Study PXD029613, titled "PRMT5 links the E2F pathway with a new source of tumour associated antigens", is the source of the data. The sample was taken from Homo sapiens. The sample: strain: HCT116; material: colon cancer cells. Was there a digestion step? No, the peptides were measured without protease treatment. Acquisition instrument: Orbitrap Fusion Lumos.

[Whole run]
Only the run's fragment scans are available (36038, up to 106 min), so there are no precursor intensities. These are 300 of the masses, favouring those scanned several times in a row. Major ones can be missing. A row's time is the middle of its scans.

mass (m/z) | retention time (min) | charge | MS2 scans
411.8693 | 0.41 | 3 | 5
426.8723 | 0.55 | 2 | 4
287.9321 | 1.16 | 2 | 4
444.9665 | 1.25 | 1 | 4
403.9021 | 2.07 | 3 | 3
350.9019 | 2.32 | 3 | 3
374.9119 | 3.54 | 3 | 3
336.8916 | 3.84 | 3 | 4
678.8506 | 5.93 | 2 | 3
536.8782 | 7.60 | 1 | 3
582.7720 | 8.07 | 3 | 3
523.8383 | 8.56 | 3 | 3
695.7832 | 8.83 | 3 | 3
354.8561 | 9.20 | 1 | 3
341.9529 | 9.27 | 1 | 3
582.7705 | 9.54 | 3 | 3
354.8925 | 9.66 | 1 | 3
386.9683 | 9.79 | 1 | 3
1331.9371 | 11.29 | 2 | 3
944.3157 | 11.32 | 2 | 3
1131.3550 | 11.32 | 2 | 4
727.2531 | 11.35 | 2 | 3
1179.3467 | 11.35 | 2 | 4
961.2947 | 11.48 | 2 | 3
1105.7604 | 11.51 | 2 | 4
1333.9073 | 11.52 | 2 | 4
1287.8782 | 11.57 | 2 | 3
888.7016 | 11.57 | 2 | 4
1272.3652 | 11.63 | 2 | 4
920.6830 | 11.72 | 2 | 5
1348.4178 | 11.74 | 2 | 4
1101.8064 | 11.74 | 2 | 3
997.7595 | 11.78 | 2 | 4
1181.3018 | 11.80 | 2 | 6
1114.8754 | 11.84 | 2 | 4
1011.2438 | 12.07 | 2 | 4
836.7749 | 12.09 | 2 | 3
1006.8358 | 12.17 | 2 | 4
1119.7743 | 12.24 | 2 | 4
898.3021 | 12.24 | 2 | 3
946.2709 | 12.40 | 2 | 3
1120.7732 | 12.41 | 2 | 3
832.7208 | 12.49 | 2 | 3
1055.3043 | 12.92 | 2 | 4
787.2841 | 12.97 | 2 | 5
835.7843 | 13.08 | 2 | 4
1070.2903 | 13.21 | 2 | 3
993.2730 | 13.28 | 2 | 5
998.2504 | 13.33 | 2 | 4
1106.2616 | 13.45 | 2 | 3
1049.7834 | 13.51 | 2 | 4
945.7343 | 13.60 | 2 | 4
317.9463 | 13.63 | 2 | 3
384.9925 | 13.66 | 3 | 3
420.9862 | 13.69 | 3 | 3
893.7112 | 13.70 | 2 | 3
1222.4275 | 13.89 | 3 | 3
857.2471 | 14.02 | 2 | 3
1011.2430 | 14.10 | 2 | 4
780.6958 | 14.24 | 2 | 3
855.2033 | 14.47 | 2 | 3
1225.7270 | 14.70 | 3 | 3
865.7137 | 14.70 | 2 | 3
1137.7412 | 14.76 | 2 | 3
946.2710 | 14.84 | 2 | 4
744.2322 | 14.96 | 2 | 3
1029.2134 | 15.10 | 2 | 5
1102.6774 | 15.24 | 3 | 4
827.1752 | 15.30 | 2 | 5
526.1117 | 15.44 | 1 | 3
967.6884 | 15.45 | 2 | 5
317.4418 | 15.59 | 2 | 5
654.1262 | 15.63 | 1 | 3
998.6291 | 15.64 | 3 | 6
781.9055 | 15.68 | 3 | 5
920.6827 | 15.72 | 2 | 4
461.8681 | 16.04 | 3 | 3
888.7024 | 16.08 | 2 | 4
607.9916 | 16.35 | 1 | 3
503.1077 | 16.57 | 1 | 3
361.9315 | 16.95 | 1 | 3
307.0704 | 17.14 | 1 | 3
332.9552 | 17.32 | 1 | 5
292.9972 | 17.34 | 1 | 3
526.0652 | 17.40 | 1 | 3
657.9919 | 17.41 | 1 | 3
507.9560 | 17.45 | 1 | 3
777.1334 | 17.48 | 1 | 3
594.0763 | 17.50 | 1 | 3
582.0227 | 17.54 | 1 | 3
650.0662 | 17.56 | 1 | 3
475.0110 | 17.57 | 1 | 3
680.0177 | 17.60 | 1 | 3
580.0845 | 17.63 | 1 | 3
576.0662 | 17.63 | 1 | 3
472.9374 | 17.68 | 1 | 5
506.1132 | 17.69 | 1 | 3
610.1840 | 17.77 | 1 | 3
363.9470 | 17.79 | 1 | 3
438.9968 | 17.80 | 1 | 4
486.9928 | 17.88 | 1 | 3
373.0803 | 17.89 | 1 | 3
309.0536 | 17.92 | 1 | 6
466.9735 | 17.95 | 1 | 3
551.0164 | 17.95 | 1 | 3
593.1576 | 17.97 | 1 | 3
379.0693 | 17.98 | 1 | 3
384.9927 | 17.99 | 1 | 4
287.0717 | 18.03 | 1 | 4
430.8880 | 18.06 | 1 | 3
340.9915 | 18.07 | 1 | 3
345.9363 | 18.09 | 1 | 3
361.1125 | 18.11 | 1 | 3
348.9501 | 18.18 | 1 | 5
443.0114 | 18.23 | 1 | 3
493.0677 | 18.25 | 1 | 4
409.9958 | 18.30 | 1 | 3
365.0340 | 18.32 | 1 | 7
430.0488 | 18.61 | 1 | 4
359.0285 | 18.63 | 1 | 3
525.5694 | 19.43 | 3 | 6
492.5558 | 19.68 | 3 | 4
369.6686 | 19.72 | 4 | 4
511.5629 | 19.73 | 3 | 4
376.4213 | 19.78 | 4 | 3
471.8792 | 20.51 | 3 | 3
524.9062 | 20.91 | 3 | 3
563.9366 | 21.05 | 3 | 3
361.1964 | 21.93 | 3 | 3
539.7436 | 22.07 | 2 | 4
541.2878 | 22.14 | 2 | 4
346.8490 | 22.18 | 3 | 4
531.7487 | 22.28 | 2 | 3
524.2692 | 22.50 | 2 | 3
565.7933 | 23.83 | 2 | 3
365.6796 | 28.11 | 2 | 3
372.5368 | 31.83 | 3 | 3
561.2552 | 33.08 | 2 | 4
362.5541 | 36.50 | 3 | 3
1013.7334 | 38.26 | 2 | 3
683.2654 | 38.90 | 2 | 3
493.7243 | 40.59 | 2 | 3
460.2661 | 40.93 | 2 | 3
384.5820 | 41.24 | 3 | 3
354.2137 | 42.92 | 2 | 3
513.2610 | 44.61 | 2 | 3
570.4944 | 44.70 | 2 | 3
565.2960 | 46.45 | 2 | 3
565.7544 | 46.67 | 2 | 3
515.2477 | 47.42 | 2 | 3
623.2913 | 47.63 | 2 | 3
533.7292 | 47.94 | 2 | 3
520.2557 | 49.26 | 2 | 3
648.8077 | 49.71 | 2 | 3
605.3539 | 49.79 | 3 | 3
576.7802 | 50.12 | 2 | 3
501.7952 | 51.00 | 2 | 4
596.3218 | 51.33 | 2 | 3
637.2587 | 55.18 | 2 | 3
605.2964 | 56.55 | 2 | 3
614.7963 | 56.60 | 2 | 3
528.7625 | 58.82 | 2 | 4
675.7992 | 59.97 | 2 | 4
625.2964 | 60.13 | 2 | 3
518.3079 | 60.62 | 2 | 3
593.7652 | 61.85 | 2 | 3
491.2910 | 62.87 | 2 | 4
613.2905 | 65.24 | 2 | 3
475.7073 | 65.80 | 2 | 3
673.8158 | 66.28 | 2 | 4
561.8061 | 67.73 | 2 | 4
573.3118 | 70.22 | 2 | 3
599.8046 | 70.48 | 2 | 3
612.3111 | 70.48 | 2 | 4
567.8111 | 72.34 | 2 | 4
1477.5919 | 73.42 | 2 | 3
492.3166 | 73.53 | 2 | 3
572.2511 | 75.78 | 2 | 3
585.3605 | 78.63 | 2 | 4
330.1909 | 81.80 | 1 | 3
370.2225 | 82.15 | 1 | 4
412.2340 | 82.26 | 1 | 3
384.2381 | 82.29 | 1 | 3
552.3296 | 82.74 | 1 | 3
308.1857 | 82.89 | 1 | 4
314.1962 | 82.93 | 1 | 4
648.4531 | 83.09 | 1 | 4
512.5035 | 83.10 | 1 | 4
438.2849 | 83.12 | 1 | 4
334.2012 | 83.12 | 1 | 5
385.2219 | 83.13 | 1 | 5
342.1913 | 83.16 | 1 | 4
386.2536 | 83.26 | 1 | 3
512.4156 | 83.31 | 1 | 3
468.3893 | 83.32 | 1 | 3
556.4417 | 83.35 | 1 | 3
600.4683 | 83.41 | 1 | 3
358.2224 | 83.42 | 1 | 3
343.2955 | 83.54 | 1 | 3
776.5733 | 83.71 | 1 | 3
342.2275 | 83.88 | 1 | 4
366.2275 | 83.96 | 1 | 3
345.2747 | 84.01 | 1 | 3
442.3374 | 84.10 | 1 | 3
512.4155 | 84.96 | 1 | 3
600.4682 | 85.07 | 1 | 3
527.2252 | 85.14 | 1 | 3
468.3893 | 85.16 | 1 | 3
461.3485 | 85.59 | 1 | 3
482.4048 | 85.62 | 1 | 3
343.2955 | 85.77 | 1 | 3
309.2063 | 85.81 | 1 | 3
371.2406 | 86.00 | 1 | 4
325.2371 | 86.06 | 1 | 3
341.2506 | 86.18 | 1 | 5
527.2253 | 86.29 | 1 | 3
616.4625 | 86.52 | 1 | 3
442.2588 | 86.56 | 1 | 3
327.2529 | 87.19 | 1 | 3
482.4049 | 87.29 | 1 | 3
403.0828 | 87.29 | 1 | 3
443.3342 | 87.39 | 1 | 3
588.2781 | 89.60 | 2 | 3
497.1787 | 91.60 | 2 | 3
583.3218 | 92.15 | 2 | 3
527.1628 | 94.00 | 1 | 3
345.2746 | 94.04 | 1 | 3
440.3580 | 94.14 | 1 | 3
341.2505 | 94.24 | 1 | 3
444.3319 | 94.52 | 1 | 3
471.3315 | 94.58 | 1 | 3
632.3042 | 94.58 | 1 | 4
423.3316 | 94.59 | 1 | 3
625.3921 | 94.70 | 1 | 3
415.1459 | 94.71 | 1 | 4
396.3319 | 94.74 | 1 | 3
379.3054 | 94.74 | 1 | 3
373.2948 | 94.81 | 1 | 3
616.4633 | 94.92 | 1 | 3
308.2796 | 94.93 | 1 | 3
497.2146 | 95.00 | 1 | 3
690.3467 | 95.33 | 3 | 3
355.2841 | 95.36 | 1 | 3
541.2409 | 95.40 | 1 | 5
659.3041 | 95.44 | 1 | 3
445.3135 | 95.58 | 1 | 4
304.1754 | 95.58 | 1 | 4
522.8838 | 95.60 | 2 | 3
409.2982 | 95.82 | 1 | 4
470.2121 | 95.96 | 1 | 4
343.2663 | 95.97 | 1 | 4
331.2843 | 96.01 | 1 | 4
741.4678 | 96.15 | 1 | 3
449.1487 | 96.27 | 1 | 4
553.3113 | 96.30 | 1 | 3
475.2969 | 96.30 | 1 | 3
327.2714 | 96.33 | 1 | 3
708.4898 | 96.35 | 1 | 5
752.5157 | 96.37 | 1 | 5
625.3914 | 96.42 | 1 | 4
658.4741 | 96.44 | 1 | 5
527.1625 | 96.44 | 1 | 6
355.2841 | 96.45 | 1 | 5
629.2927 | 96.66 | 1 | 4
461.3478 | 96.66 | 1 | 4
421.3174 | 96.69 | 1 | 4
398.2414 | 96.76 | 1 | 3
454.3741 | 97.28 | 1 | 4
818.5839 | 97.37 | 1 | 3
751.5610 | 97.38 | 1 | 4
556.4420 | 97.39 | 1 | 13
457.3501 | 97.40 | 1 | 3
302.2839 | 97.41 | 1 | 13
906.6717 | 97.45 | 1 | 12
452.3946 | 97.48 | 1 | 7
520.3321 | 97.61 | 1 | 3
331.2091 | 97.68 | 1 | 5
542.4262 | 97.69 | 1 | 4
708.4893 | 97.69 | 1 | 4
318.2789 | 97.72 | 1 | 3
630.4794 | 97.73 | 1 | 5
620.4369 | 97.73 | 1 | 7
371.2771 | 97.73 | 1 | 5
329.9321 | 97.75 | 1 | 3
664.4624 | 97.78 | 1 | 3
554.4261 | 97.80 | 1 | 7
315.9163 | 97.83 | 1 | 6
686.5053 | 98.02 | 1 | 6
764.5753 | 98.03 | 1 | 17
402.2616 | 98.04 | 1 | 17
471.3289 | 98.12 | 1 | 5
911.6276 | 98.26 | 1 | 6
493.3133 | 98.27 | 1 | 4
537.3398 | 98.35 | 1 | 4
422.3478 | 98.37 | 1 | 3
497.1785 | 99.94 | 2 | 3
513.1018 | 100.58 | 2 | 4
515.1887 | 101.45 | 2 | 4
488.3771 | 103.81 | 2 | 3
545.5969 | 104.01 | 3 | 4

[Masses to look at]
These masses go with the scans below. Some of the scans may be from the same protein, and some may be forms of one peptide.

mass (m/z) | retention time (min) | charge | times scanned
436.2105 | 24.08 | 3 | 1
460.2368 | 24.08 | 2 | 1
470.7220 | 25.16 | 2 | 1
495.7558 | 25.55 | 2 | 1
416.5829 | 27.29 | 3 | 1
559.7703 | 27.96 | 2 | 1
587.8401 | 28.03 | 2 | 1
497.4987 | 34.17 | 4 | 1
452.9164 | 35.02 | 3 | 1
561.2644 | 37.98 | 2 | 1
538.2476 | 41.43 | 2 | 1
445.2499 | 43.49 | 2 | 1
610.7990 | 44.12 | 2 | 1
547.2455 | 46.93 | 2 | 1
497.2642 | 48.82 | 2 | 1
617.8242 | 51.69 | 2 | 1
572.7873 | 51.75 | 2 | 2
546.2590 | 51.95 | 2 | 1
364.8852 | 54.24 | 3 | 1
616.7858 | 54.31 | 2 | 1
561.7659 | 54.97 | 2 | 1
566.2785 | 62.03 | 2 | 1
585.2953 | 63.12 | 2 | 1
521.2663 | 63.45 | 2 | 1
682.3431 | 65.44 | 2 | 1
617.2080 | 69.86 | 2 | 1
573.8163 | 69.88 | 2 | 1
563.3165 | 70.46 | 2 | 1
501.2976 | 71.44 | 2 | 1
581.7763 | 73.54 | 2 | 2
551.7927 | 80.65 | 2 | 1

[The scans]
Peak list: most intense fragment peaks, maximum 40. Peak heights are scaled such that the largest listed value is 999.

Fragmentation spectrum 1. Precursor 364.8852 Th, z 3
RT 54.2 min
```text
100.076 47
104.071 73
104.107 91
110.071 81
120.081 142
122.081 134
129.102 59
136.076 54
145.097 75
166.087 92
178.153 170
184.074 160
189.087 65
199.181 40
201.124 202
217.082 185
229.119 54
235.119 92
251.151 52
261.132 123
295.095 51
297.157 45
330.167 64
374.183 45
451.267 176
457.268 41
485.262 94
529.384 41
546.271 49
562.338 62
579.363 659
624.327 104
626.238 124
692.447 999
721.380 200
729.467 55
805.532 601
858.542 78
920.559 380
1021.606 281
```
Peptide: ATDLLKRLY
Confidence: 0.99
Source protein: Ubiquinone biosynthesis monooxygenase COQ6, mitochondrial (COQ6, Q9Y2Z9)
Peak identities:
692.45	y5
579.36	y4
805.53	y6
920.56	y7
1021.61	y8
201.12	internal DL-CO
217.08	internal TD
451.27	y3
145.10	a2
189.09	internal TD-CO
330.17	internal TDL
562.34	y4-NH3
136.08	imm. Y
229.12	internal DL

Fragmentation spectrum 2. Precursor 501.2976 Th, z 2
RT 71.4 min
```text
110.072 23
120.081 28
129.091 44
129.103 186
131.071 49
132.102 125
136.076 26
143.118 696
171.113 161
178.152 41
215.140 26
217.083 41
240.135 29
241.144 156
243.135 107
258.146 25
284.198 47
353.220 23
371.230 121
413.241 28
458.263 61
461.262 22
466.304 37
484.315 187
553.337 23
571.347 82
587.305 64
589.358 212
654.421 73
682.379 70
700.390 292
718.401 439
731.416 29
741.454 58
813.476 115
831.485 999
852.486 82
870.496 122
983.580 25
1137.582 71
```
Peptide: GILEKISEI
Confidence: 0.99
Source protein: Developmentally-regulated GTP-binding protein 2 (DRG2, P55039)
Peak identities:
831.49	y7
143.12	a2
718.40	y6
700.39	y6-H2O
589.36	y5
484.32	internal ILEK
171.11	b2
132.10	y1
870.50	b8
371.23	b7++
813.48	y7-H2O
243.14	y2-H2O
571.35	y5-H2O
852.49	b8-H2O
654.42	b6
458.26	internal EKIS
741.45	b7
284.20	b3
217.08	internal SE
240.14	internal EK-H2O
413.24	b4
258.15	internal EK
461.26	y4

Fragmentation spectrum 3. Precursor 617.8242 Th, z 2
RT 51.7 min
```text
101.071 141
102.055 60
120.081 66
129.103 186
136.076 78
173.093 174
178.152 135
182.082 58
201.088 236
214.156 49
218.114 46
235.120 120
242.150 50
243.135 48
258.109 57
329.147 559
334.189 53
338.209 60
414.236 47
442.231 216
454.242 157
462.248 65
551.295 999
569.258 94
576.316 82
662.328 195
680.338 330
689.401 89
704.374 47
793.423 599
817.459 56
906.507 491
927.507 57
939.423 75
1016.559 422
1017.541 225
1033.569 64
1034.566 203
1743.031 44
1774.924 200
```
Peptide: AEQLLEPHVQA
Confidence: 0.99
Source protein: Myotonin-protein kinase (DMPK, Q09013)
Peak identities:
551.30	y5
793.42	y7
329.15	b3
906.51	y8
1016.56	y9-H2O
680.34	y6
201.09	b2
1017.54	b9
442.23	b4
1034.57	y9
662.33	y6-H2O
173.09	a2
454.24	y4
101.07	imm. Q
235.12	internal PH
462.25	internal PHVQ
102.06	imm. E
258.11	internal EQ
334.19	internal PHV
242.15	internal QL
214.16	internal QL-CO
243.14	internal LE
414.24	a4
218.11	y2

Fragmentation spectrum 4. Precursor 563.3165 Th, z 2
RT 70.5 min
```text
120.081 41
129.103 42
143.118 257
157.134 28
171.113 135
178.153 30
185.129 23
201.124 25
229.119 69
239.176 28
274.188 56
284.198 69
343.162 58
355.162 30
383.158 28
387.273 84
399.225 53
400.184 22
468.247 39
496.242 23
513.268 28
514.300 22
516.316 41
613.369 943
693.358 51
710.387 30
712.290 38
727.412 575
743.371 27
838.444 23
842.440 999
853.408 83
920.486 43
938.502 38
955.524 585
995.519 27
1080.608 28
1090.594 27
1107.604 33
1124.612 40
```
Peptide: GLLDNPELRV
Confidence: 0.99
Source protein: F-box only protein 22 (FBXO22, Q8NEZ5)
Peak identities:
842.44	y7
613.37	y5
955.52	y8
727.41	y6
143.12	a2
171.11	b2
387.27	y3
284.20	b3
229.12	internal LD
343.16	internal LDN
274.19	y2
399.23	b4
516.32	y4
938.50	y8-NH3
710.39	y6-NH3
513.27	b5
201.12	internal LD-CO
496.24	b5-NH3

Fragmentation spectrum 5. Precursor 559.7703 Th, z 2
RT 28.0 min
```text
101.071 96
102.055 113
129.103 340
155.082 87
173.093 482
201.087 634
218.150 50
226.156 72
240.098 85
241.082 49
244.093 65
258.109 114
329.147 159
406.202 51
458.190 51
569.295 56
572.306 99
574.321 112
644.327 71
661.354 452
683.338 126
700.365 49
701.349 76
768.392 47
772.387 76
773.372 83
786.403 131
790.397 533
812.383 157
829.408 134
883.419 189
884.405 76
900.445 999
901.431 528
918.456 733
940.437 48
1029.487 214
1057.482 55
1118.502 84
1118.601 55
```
Peptide: AEQESKLNEA
Confidence: 0.99
Source protein: A-kinase anchor protein 9 (AKAP9, Q99996)
Peak identities:
900.45	b8
918.46	y8
201.09	b2
790.40	y7
901.43	y8-NH3
173.09	a2
661.35	y6
1029.49	b9
883.42	b8-NH3
329.15	b3
786.40	b7
258.11	internal EQ
102.06	imm. E
574.32	y5
101.07	imm. Q
240.10	internal EQ-H2O
773.37	y7-NH3
772.39	y7-H2O
644.33	y6-NH3
244.09	internal NE
458.19	b4
768.39	b7-H2O

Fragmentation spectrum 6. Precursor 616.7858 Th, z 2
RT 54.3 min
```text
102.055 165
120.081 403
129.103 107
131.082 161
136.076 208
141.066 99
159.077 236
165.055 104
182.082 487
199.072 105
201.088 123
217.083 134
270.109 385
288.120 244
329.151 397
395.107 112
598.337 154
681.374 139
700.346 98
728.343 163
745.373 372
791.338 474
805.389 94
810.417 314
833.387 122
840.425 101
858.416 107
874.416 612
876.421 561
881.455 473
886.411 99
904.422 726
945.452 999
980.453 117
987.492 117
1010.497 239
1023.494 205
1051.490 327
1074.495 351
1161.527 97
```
Peptide: ASEAEM[Oxidation]RLFY
Confidence: 0.99
Source protein: Probable ATP-dependent RNA helicase DHX37 (DHX37, Q8IY37)
Peak identities:
945.45	y7
904.42	b8
874.42	y6
182.08	y1
791.34	b7
881.46	y7-CH4SO
120.08	imm. F
329.15	y2
270.11	b3-H2O
745.37	y5
1074.50	y8
1051.49	b9
810.42	y6-CH4SO
288.12	b3
1010.50	y8-CH4SO
159.08	b2
136.08	imm. Y
1023.49	a9
102.06	imm. E
728.34	y5-NH3
131.08	a2
598.34	y4
681.37	y5-CH4SO
217.08	internal SE
201.09	internal EA
987.49	b9-CH4SO
199.07	internal SE-H2O
840.43	b8-CH4SO
886.41	b8-H2O
141.07	b2-H2O
1161.53	y9

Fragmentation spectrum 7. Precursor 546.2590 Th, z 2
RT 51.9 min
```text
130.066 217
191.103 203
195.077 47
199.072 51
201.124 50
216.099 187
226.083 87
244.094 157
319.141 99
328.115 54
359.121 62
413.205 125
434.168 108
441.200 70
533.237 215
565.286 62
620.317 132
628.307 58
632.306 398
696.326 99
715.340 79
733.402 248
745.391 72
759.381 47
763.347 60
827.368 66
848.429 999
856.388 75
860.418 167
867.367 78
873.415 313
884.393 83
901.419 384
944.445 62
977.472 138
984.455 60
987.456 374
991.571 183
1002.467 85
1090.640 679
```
Peptide: NEDLRSWTA
Confidence: 0.99
Source protein: HLA class I histocompatibility antigen, A alpha chain (HLA-A, P04439) (or a close relative)
Peak identities:
848.43	y7
901.42	b7
733.40	y6
191.10	y2
216.10	a2
244.09	b2
977.47	y8
620.32	y5
226.08	b2-H2O
1002.47	b8
884.39	b7-NH3
715.34	b6
359.12	b3
984.46	b8-H2O
628.31	b5
Probable second peptide in the scan: ETDIVVDHY (2+), giving y2 319.14, y3 434.17, y4 533.24, y5 632.31, y6 745.39, y7 860.42

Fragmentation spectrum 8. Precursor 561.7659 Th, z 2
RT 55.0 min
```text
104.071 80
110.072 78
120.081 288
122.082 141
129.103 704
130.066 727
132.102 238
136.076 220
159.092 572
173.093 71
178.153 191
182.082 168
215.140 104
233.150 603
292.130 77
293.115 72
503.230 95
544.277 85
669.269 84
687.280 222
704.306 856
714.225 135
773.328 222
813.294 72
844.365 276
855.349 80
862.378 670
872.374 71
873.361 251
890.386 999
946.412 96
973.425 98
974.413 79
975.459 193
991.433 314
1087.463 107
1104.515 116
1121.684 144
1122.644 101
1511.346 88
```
Peptide: KQMDSNWTL
Confidence: 0.99
Source protein: Xaa-Pro aminopeptidase 1 (XPNPEP1, Q9NQW7)
Peak identities:
890.39	b7
704.31	b6
233.15	y2
159.09	imm. W
991.43	b8
873.36	b7-NH3
132.10	y1
687.28	b6-NH3
215.14	y2-H2O
973.43	b8-H2O
503.23	b4
974.41	b8-NH3
872.37	b7-H2O

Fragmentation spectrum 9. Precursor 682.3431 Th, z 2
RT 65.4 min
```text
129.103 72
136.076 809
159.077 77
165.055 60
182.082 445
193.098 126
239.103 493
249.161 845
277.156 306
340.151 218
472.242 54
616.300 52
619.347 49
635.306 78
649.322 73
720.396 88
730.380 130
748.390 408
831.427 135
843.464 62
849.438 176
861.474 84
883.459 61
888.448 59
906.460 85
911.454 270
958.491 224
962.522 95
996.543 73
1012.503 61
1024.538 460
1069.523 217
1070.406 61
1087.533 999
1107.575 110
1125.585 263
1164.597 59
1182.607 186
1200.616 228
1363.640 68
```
Peptide: YLEDKVYLTGY
Confidence: 0.99
Source protein: Eukaryotic translation elongation factor 1 epsilon-1 (EEF1E1, O43324)
Peak identities:
1087.53	y9
249.16	a2
136.08	imm. Y
239.10	y2
1024.54	b8
182.08	y1
748.39	b6
277.16	b2
911.45	b7
1125.59	b9
1200.62	y10
958.49	y8
340.15	y3
1069.52	y9-H2O
1182.61	b10
730.38	b6-H2O
1107.58	b9-H2O
720.40	a6
159.08	internal TG
649.32	b5
996.54	a8
843.46	y7
883.46	a7
1164.60	b10-H2O
472.24	internal EDKV
616.30	y5

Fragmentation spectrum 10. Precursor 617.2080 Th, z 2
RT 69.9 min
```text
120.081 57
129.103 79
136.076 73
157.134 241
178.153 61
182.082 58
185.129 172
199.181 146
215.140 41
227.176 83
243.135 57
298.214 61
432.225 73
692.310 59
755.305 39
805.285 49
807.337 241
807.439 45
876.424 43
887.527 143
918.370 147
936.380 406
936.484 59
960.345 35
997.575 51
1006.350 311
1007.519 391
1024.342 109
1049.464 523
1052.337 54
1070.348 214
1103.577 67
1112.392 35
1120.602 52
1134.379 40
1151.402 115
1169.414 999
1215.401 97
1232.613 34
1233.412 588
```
Peptide: no reliable match

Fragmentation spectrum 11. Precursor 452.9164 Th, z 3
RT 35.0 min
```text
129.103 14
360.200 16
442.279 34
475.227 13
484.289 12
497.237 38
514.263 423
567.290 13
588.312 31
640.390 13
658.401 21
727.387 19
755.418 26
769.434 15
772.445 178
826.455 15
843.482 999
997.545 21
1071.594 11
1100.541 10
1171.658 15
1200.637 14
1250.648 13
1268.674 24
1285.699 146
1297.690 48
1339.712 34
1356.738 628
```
Peptide: REIDVRIDRNA
Confidence: 0.90
Other contenders: REIDVRLDRNA (prob. 0.10)
I/L variants: identical fragment masses.
Source protein: Heterogeneous nuclear ribonucleoprotein M (HNRNPM, P52272) (or a close relative)
Peak identities under the best match:
843.48	y7
1356.74	precursor
514.26	b4
497.24	b4-NH3
588.31	y5
997.55	b8
727.39	y6-NH3
360.20	y3
826.46	y7-NH3
769.43	b6
1200.64	y10
475.23	y4
484.29	internal IDVR
1071.59	y9

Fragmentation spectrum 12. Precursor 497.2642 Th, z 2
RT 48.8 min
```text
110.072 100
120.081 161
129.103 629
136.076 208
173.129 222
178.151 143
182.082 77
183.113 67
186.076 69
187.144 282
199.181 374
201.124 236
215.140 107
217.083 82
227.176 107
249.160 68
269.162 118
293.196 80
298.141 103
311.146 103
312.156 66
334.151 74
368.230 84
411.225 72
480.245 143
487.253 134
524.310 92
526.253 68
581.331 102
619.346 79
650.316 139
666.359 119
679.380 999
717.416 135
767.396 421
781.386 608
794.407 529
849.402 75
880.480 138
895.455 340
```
Peptide: unknown

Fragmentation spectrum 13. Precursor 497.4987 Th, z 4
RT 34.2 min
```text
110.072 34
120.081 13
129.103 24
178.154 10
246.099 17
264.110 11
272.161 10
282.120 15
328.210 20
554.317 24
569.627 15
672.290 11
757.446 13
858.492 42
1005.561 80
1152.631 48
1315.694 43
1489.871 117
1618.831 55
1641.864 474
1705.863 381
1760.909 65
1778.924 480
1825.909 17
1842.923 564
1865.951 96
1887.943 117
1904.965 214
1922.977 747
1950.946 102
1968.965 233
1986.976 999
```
Peptide: GSHSM[Oxidation]RYFFTSVSRPGR-[Amidated]
Confidence: 0.99
Source protein: HLA class I histocompatibility antigen, A alpha chain (HLA-A, P04439)
Peak identities:
1986.98	precursor
1842.92	y15
1778.92	y15-CH4SO
1641.86	y14-CH4SO
1705.86	y14
1865.95	y16-CH4SO
1005.56	y9
1618.83	y13
1152.63	y10
1315.69	y11
858.49	y8
110.07	imm. H
554.32	y5-NH3
328.21	y3
1825.91	y15-NH3
282.12	b3
757.45	y7
120.08	imm. F
264.11	b3-H2O
672.29	b6

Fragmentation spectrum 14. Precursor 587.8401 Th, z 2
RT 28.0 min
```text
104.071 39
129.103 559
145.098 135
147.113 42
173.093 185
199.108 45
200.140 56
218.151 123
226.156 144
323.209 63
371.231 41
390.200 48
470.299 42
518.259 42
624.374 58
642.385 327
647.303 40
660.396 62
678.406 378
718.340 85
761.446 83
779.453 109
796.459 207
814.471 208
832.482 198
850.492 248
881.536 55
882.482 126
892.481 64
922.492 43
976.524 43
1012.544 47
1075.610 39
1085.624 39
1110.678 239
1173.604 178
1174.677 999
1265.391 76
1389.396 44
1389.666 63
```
Peptide: no reliable match

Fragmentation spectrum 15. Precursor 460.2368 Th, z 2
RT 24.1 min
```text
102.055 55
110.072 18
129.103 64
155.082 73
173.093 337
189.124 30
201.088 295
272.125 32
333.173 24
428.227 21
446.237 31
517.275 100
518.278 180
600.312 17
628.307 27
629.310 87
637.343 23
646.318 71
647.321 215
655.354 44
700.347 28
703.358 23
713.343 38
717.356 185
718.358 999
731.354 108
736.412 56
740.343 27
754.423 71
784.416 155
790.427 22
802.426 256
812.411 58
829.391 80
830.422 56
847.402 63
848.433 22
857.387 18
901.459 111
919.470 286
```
Peptide: EERKGMVA
Confidence: 0.90
Source protein: Ribosyldihydronicotinamide dehydrogenase [quinone] (NQO2, P16083)
Peak identities:
919.47	precursor
802.43	a7
731.35	b6
812.41	b7-H2O
830.42	b7
102.06	a1
713.34	b6-H2O
189.12	y2
703.36	a6
790.43	y7
600.31	b5

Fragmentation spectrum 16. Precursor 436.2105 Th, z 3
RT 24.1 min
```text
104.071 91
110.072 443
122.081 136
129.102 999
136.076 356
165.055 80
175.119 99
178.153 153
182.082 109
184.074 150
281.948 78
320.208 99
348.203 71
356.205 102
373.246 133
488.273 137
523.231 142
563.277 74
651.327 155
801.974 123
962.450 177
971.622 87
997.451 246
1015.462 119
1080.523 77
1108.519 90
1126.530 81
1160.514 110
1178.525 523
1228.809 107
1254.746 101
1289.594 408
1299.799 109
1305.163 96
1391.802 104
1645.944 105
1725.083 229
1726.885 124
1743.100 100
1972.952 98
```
Peptide: KSESSHKGFHY
Confidence: 0.99
Source protein: Coiled-coil domain-containing protein 50 (CCDC50, Q8IVM0)
Peak identities:
1178.53	y10
110.07	imm. H
136.08	imm. Y
962.45	y8
651.33	y5
523.23	y4
1160.51	y10-H2O
182.08	y1
1108.52	b10-NH3
563.28	b10++

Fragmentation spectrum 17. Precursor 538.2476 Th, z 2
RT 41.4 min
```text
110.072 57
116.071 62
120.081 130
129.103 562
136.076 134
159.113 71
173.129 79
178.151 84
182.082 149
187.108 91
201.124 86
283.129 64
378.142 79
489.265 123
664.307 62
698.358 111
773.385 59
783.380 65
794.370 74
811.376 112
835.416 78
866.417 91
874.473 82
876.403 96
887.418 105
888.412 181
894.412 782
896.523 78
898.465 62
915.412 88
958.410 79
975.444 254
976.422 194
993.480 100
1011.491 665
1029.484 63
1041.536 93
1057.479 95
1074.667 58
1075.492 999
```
Peptide: [Gln->pyro-Glu]-QEHSKAFM[Oxidation]V
Confidence: 0.90
Source protein: Protein regulator of cytokinesis 1 (PRC1, O43663)
Peak identities:
1075.49	precursor
894.41	b8-CH4SO
120.08	imm. F
811.38	b7
698.36	y6
201.12	y2-CH4SO
378.14	b3
958.41	b8
835.42	y7
783.38	a7
664.31	b6
110.07	imm. H

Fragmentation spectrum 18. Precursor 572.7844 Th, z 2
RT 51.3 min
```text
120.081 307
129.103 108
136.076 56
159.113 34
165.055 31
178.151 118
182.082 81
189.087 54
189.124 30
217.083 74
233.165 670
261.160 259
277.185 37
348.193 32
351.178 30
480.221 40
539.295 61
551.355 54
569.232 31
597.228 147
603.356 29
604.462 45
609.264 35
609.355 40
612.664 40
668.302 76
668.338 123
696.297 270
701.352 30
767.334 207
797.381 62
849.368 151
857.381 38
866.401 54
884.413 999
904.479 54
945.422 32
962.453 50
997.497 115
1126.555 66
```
Peptide: FLSEEGGHVAV
Confidence: 0.99
Source protein: 6-phosphofructo-2-kinase/fructose-2,6-bisphosphatase 4 (PFKFB4, Q16877)
Peak identities:
884.41	y9
233.17	a2
120.08	imm. F
261.16	b2
668.34	y7
997.50	y10
217.08	internal SE
797.38	y8
539.30	y6
189.09	internal SE-CO
866.40	y9-H2O
857.38	b8
348.19	b3
351.18	internal GGHV
189.12	y2

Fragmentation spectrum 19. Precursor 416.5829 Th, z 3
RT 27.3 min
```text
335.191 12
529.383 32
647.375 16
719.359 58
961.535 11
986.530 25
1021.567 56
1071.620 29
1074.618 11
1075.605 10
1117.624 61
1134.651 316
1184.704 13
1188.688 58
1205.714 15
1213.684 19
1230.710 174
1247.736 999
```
Peptide: RRYQDKRLL
Confidence: 0.60
Other contenders: anything else (prob. 0.40)
Source protein: DDB1- and CUL4-associated factor 5 (DCAF5, Q96JK2), if the peptide is right
Peak identities:
1247.74	precursor
719.36	b5
529.38	y4
986.53	b7-NH3
1074.62	y8-NH3

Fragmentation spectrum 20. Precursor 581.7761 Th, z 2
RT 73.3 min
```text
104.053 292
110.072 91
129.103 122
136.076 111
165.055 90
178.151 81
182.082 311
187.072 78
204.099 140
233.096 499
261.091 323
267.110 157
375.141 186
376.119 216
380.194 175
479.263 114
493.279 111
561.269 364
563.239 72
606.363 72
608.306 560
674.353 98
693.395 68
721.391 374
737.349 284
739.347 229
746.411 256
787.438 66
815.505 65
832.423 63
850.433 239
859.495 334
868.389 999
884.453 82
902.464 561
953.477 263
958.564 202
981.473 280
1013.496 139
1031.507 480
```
Peptide: MEDLIHEIY
Confidence: 0.99
Source protein: Large ribosomal subunit protein uL30 (RPL7, P18124)
Peak identities:
868.39	b7
902.46	y7
233.10	a2
1031.51	y8
561.27	y4
261.09	b2
182.08	y1
104.05	imm. M
981.47	b8
953.48	a8
739.35	b6
376.12	b3
380.19	internal IHE
267.11	internal HE
1013.50	y8-H2O
479.26	internal DLIH
493.28	internal LIHE
136.08	imm. Y
674.35	y5
110.07	imm. H
884.45	y7-H2O
787.44	y6

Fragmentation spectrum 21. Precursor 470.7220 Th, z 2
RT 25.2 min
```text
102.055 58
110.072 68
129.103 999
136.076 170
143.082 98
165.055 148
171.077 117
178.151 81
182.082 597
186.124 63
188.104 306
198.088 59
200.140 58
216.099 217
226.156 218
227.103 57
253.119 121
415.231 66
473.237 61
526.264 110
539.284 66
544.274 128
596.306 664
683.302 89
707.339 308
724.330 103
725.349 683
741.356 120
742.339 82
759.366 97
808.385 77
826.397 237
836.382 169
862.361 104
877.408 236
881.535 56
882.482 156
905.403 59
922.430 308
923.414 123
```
Peptide: NTEGKGTAY
Confidence: 0.99
Source protein: Receptor-interacting serine/threonine-protein kinase 1 (RIPK1, Q13546)
Peak identities:
725.35	y7
596.31	y6
182.08	y1
707.34	y7-H2O
188.10	a2
826.40	y8
216.10	b2
136.08	imm. Y
253.12	y2
741.36	b8-H2O
759.37	b8
742.34	b8-NH3
808.39	y8-H2O
539.28	y5
186.12	internal GK
198.09	b2-H2O
102.06	imm. E

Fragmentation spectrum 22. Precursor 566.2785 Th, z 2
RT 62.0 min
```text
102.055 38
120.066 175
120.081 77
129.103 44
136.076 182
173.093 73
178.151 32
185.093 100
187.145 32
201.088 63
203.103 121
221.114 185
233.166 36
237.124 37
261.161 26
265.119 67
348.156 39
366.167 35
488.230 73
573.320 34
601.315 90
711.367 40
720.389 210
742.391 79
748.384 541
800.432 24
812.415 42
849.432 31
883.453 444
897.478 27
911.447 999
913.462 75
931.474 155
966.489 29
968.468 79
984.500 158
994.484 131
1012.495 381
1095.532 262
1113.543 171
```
Peptide: AEMRLFYTT
Confidence: 0.99
Source protein: Probable ATP-dependent RNA helicase DHX37 (DHX37, Q8IY37)
Peak identities:
911.45	b7
748.38	b6
883.45	a7
1012.50	b8
720.39	a6
221.11	y2
136.08	imm. Y
120.07	y1
984.50	a8
931.47	y7
994.48	b8-H2O
203.10	y2-H2O
601.32	b5
120.08	imm. F
913.46	y7-H2O
488.23	b4
173.09	a2
265.12	internal YT
201.09	b2
102.06	y1-H2O
237.12	internal YT-CO
233.17	internal LF-CO
366.17	y3-H2O
573.32	a5
261.16	internal LF
800.43	y6

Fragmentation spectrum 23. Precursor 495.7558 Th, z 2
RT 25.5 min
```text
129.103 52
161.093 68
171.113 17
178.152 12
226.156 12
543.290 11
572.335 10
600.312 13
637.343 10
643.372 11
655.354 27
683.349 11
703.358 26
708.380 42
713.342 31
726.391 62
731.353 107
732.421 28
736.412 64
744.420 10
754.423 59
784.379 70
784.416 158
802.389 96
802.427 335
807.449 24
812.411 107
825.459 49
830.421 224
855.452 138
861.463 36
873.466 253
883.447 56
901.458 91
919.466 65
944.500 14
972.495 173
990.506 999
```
Against scan 15, this peptide measures about 71.04 Da heavier. Recurring here: that scan's b5, b6 and b7. Shifted by that mass: that scan's y7 to 861.46 (y8 here).
Peptide: EERKGMVAA
Confidence: 0.99
Source protein: Ribosyldihydronicotinamide dehydrogenase [quinone] (NQO2, P16083)
Peak identities:
990.51	precursor
802.43	a7
873.47	a8
830.42	b7
812.41	b7-H2O
731.35	b6
901.46	b8
161.09	y2
883.45	b8-H2O
861.46	y8
713.34	b6-H2O
732.42	y7
703.36	a6
600.31	b5
543.29	b4

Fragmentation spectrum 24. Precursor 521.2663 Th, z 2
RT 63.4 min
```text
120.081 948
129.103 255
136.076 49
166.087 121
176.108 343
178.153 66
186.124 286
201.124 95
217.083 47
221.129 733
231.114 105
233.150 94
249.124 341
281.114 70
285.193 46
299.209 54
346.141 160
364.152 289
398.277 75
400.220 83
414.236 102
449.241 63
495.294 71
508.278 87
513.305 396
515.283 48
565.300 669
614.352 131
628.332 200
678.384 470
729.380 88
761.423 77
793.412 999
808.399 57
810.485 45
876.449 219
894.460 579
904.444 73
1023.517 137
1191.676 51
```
Peptide: FTDIGKVDF
Confidence: 0.99
Source protein: Nuclear pore complex protein Nup160 (NUP160, Q12769)
Peak identities:
793.41	y7
120.08	imm. F
221.13	a2
565.30	y5
894.46	y8
678.38	y6
249.12	b2
364.15	b3
186.12	internal GK
876.45	b8
346.14	b3-H2O
166.09	y1
231.11	b2-H2O
414.24	internal DIGK
508.28	y4
400.22	internal GKVD
761.42	b7
398.28	internal IGKV
281.11	y2
299.21	internal IGK
217.08	internal TD
285.19	internal GKV

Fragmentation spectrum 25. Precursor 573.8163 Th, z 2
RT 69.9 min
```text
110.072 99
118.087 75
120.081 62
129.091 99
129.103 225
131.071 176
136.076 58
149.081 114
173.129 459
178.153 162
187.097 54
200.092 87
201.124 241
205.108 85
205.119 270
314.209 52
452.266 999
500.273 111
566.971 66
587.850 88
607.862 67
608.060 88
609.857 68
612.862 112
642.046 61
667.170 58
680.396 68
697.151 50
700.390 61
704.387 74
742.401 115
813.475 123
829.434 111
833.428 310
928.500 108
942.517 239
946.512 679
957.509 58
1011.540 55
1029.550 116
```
Peptide: SLLEKELESV
Confidence: 0.99
Source protein: Developmentally-regulated GTP-binding protein 2 (DRG2, P55039)
Peak identities:
946.51	y8
173.13	a2
833.43	y7
205.12	y2
201.12	b2
942.52	b8
813.48	b7
1029.55	b9
500.27	internal LEKE
928.50	y8-H2O
118.09	y1
704.39	y6
700.39	b6
1011.54	b9-H2O
314.21	b3

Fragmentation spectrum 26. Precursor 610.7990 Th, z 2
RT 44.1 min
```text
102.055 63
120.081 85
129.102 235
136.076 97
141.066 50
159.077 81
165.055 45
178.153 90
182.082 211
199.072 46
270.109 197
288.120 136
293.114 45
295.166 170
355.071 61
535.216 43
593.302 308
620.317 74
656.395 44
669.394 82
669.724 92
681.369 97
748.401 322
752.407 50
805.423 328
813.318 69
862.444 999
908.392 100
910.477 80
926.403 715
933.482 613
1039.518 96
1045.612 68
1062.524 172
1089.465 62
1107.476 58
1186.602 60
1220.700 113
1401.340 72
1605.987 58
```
Peptide: ASEAGGPARLEY
Confidence: 0.99
Source protein: Insulin receptor substrate 1 (IRS1, P35568)
Peak identities:
862.44	y8
933.48	y9
805.42	y7
748.40	y6
182.08	y1
270.11	b3-H2O
1062.52	y10
288.12	b3
136.08	imm. Y
1039.52	b11
159.08	b2
910.48	b10
102.06	imm. E
141.07	b2-H2O
293.11	y2-H2O

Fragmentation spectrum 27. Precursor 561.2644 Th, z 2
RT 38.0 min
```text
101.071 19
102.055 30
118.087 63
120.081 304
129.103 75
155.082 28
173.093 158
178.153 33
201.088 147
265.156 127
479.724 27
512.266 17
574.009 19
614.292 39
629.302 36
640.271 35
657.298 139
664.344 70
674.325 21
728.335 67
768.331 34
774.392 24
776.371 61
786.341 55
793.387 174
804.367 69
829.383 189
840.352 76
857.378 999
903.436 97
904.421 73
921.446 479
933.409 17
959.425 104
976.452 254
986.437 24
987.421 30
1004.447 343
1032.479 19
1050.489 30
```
Peptide: AEQERNEFV
Confidence: 0.99
Source protein: Uncharacterized protein C14orf119 (C14orf119, Q9NWQ9)
Peak identities:
857.38	b7
921.45	y7
1004.45	b8
120.08	imm. F
976.45	a8
829.38	a7
793.39	y6
173.09	a2
201.09	b2
265.16	y2
903.44	y7-H2O
840.35	b7-NH3
904.42	y7-NH3
664.34	y5
728.34	b6
118.09	y1
614.29	b5
987.42	b8-NH3
102.06	imm. E
1050.49	y8
986.44	b8-H2O
101.07	imm. Q
1032.48	y8-H2O

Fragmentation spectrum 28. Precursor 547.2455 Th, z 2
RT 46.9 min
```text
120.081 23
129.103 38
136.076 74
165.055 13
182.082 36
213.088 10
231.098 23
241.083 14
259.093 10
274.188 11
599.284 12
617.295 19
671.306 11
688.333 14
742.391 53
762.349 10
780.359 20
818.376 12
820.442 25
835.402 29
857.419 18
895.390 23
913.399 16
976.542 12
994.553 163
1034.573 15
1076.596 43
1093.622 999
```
Peptide: EEFKTYNY
Confidence: 0.90
Source protein: Cyclin-dependent kinase 16 (CDK16, Q00536)
Peak identities:
136.08	imm. Y
182.08	y1
835.40	y6
895.39	b7-NH3
231.10	a2
120.08	imm. F
780.36	b6-H2O
617.30	b5-H2O
688.33	y5
241.08	b2-H2O
818.38	y6-NH3
671.31	y5-NH3
259.09	b2

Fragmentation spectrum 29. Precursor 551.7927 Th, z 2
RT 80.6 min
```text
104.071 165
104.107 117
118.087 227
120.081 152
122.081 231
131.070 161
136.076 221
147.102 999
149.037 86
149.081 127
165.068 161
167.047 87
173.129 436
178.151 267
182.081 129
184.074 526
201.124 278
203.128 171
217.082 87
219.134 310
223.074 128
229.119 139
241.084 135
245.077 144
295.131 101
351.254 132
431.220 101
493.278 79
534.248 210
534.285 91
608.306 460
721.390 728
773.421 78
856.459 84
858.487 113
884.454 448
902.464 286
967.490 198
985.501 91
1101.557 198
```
Peptide: DLIHEIYTV
Confidence: 0.90
Source protein: Large ribosomal subunit protein uL30 (RPL7, P18124)
Peak identities:
721.39	b6
608.31	b5
884.45	b7
219.13	y2
201.12	a2
118.09	y1
136.08	imm. Y
967.49	b8-H2O
229.12	b2
985.50	b8
856.46	y7-H2O
493.28	internal LIHE

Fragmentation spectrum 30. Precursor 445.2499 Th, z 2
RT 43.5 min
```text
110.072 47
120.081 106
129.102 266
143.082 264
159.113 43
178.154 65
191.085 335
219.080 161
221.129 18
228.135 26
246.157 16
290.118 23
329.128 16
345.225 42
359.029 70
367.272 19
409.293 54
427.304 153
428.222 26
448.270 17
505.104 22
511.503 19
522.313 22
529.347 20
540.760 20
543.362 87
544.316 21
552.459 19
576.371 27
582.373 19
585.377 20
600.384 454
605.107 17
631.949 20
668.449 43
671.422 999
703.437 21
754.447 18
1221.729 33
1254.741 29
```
Peptide: SMAGVVVRA
Confidence: 0.99
Source protein: Heterogeneous nuclear ribonucleoprotein M (HNRNPM, P52272)
Peak identities:
671.42	y7
600.38	y6
191.09	a2
219.08	b2
543.36	y5
345.23	y3
228.14	internal AGV
290.12	b3
246.16	y2
329.13	b4-H2O

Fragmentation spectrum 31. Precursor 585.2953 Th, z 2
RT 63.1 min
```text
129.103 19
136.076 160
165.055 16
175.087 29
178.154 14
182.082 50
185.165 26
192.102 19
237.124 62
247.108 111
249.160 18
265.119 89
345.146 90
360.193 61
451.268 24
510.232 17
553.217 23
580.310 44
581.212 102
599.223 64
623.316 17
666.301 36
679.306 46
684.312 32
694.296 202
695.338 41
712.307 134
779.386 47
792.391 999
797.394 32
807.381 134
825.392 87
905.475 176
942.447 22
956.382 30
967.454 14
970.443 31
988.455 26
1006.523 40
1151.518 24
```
Peptide: YTIPDEYRI
Confidence: 0.99
Source protein: Matrin-3 (MATR3, P43243)
Peak identities:
792.39	y6
905.48	y7
136.08	imm. Y
247.11	b2-H2O
265.12	b2
237.12	a2
360.19	b3-H2O
580.31	y4
695.34	y5
1006.52	y8
451.27	y3

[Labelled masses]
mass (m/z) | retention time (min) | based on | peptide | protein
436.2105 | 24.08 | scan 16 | KSESSHKGFHY | CCDC50
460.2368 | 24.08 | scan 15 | EERKGMVA | NQO2
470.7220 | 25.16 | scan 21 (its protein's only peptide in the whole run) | NTEGKGTAY | RIPK1 (rests on one peptide)
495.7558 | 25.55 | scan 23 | EERKGMVAA | NQO2
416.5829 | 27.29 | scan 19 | RRYQDKRLL (uncertain) | DCAF5, if the peptide is right
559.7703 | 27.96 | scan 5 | AEQESKLNEA | AKAP9
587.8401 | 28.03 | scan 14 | not assigned | -
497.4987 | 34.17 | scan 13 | GSHSM[Oxidation]RYFFTSVSRPGR-[Amidated] | HLA-A
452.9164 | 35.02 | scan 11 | REIDVRIDRNA | HNRNPM (or a close relative)
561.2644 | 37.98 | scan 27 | AEQERNEFV | C14orf119
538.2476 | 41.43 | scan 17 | [Gln->pyro-Glu]-QEHSKAFM[Oxidation]V | PRC1
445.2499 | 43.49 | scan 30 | SMAGVVVRA | HNRNPM
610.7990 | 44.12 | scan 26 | ASEAGGPARLEY | IRS1
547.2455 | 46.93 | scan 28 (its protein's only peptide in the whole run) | EEFKTYNY | CDK16 (rests on one peptide)
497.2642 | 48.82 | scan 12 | not assigned | -
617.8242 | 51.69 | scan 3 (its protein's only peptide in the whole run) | AEQLLEPHVQA | DMPK (rests on one peptide)
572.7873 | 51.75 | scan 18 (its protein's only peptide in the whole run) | FLSEEGGHVAV | PFKFB4 (rests on one peptide)
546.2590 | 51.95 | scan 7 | NEDLRSWTA | HLA-A (or a close relative)
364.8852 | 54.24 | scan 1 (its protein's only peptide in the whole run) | ATDLLKRLY | COQ6 (rests on one peptide)
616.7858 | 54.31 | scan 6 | ASEAEM[Oxidation]RLFY | DHX37
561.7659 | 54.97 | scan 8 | KQMDSNWTL | XPNPEP1
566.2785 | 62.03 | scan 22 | AEMRLFYTT | DHX37
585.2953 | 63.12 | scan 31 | YTIPDEYRI | MATR3
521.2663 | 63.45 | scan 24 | FTDIGKVDF | NUP160
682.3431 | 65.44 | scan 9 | YLEDKVYLTGY | EEF1E1
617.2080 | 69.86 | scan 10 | not assigned | -
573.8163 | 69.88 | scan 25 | SLLEKELESV | DRG2
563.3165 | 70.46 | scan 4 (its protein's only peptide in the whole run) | GLLDNPELRV | FBXO22 (rests on one peptide)
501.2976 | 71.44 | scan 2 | GILEKISEI | DRG2
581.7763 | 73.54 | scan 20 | MEDLIHEIY | RPL7
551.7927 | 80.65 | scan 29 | DLIHEIYTV | RPL7

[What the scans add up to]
- Scans 2 and 25: 2 peptides of Developmentally-regulated GTP-binding protein 2 (DRG2, P55039). These scans cover residues 2-10 and 157-166 of its 364 residues.
- Scans 6 and 22: 2 peptides of Probable ATP-dependent RNA helicase DHX37 (DHX37, Q8IY37). These scans cover residues 105-116 of its 1157 residues.
- Scans 7 and 13: 2 peptides of HLA class I histocompatibility antigen, A alpha chain (HLA-A, P04439). These scans cover residues 25-41 and 151-159 of its 365 residues. 1 of the peptides could also come from a close relative.
- Scans 11 and 30: 2 peptides of Heterogeneous nuclear ribonucleoprotein M (HNRNPM, P52272). These scans cover residues 225-233 and 720-730 of its 730 residues. 1 of the peptides could also come from a close relative.
- Scans 15 and 23: 2 peptides of Ribosyldihydronicotinamide dehydrogenase [quinone] (NQO2, P16083). These scans cover residues 199-207 of its 231 residues.
- Scans 20 and 29: 2 peptides of Large ribosomal subunit protein uL30 (RPL7, P18124). These scans cover residues 187-197 of its 248 residues.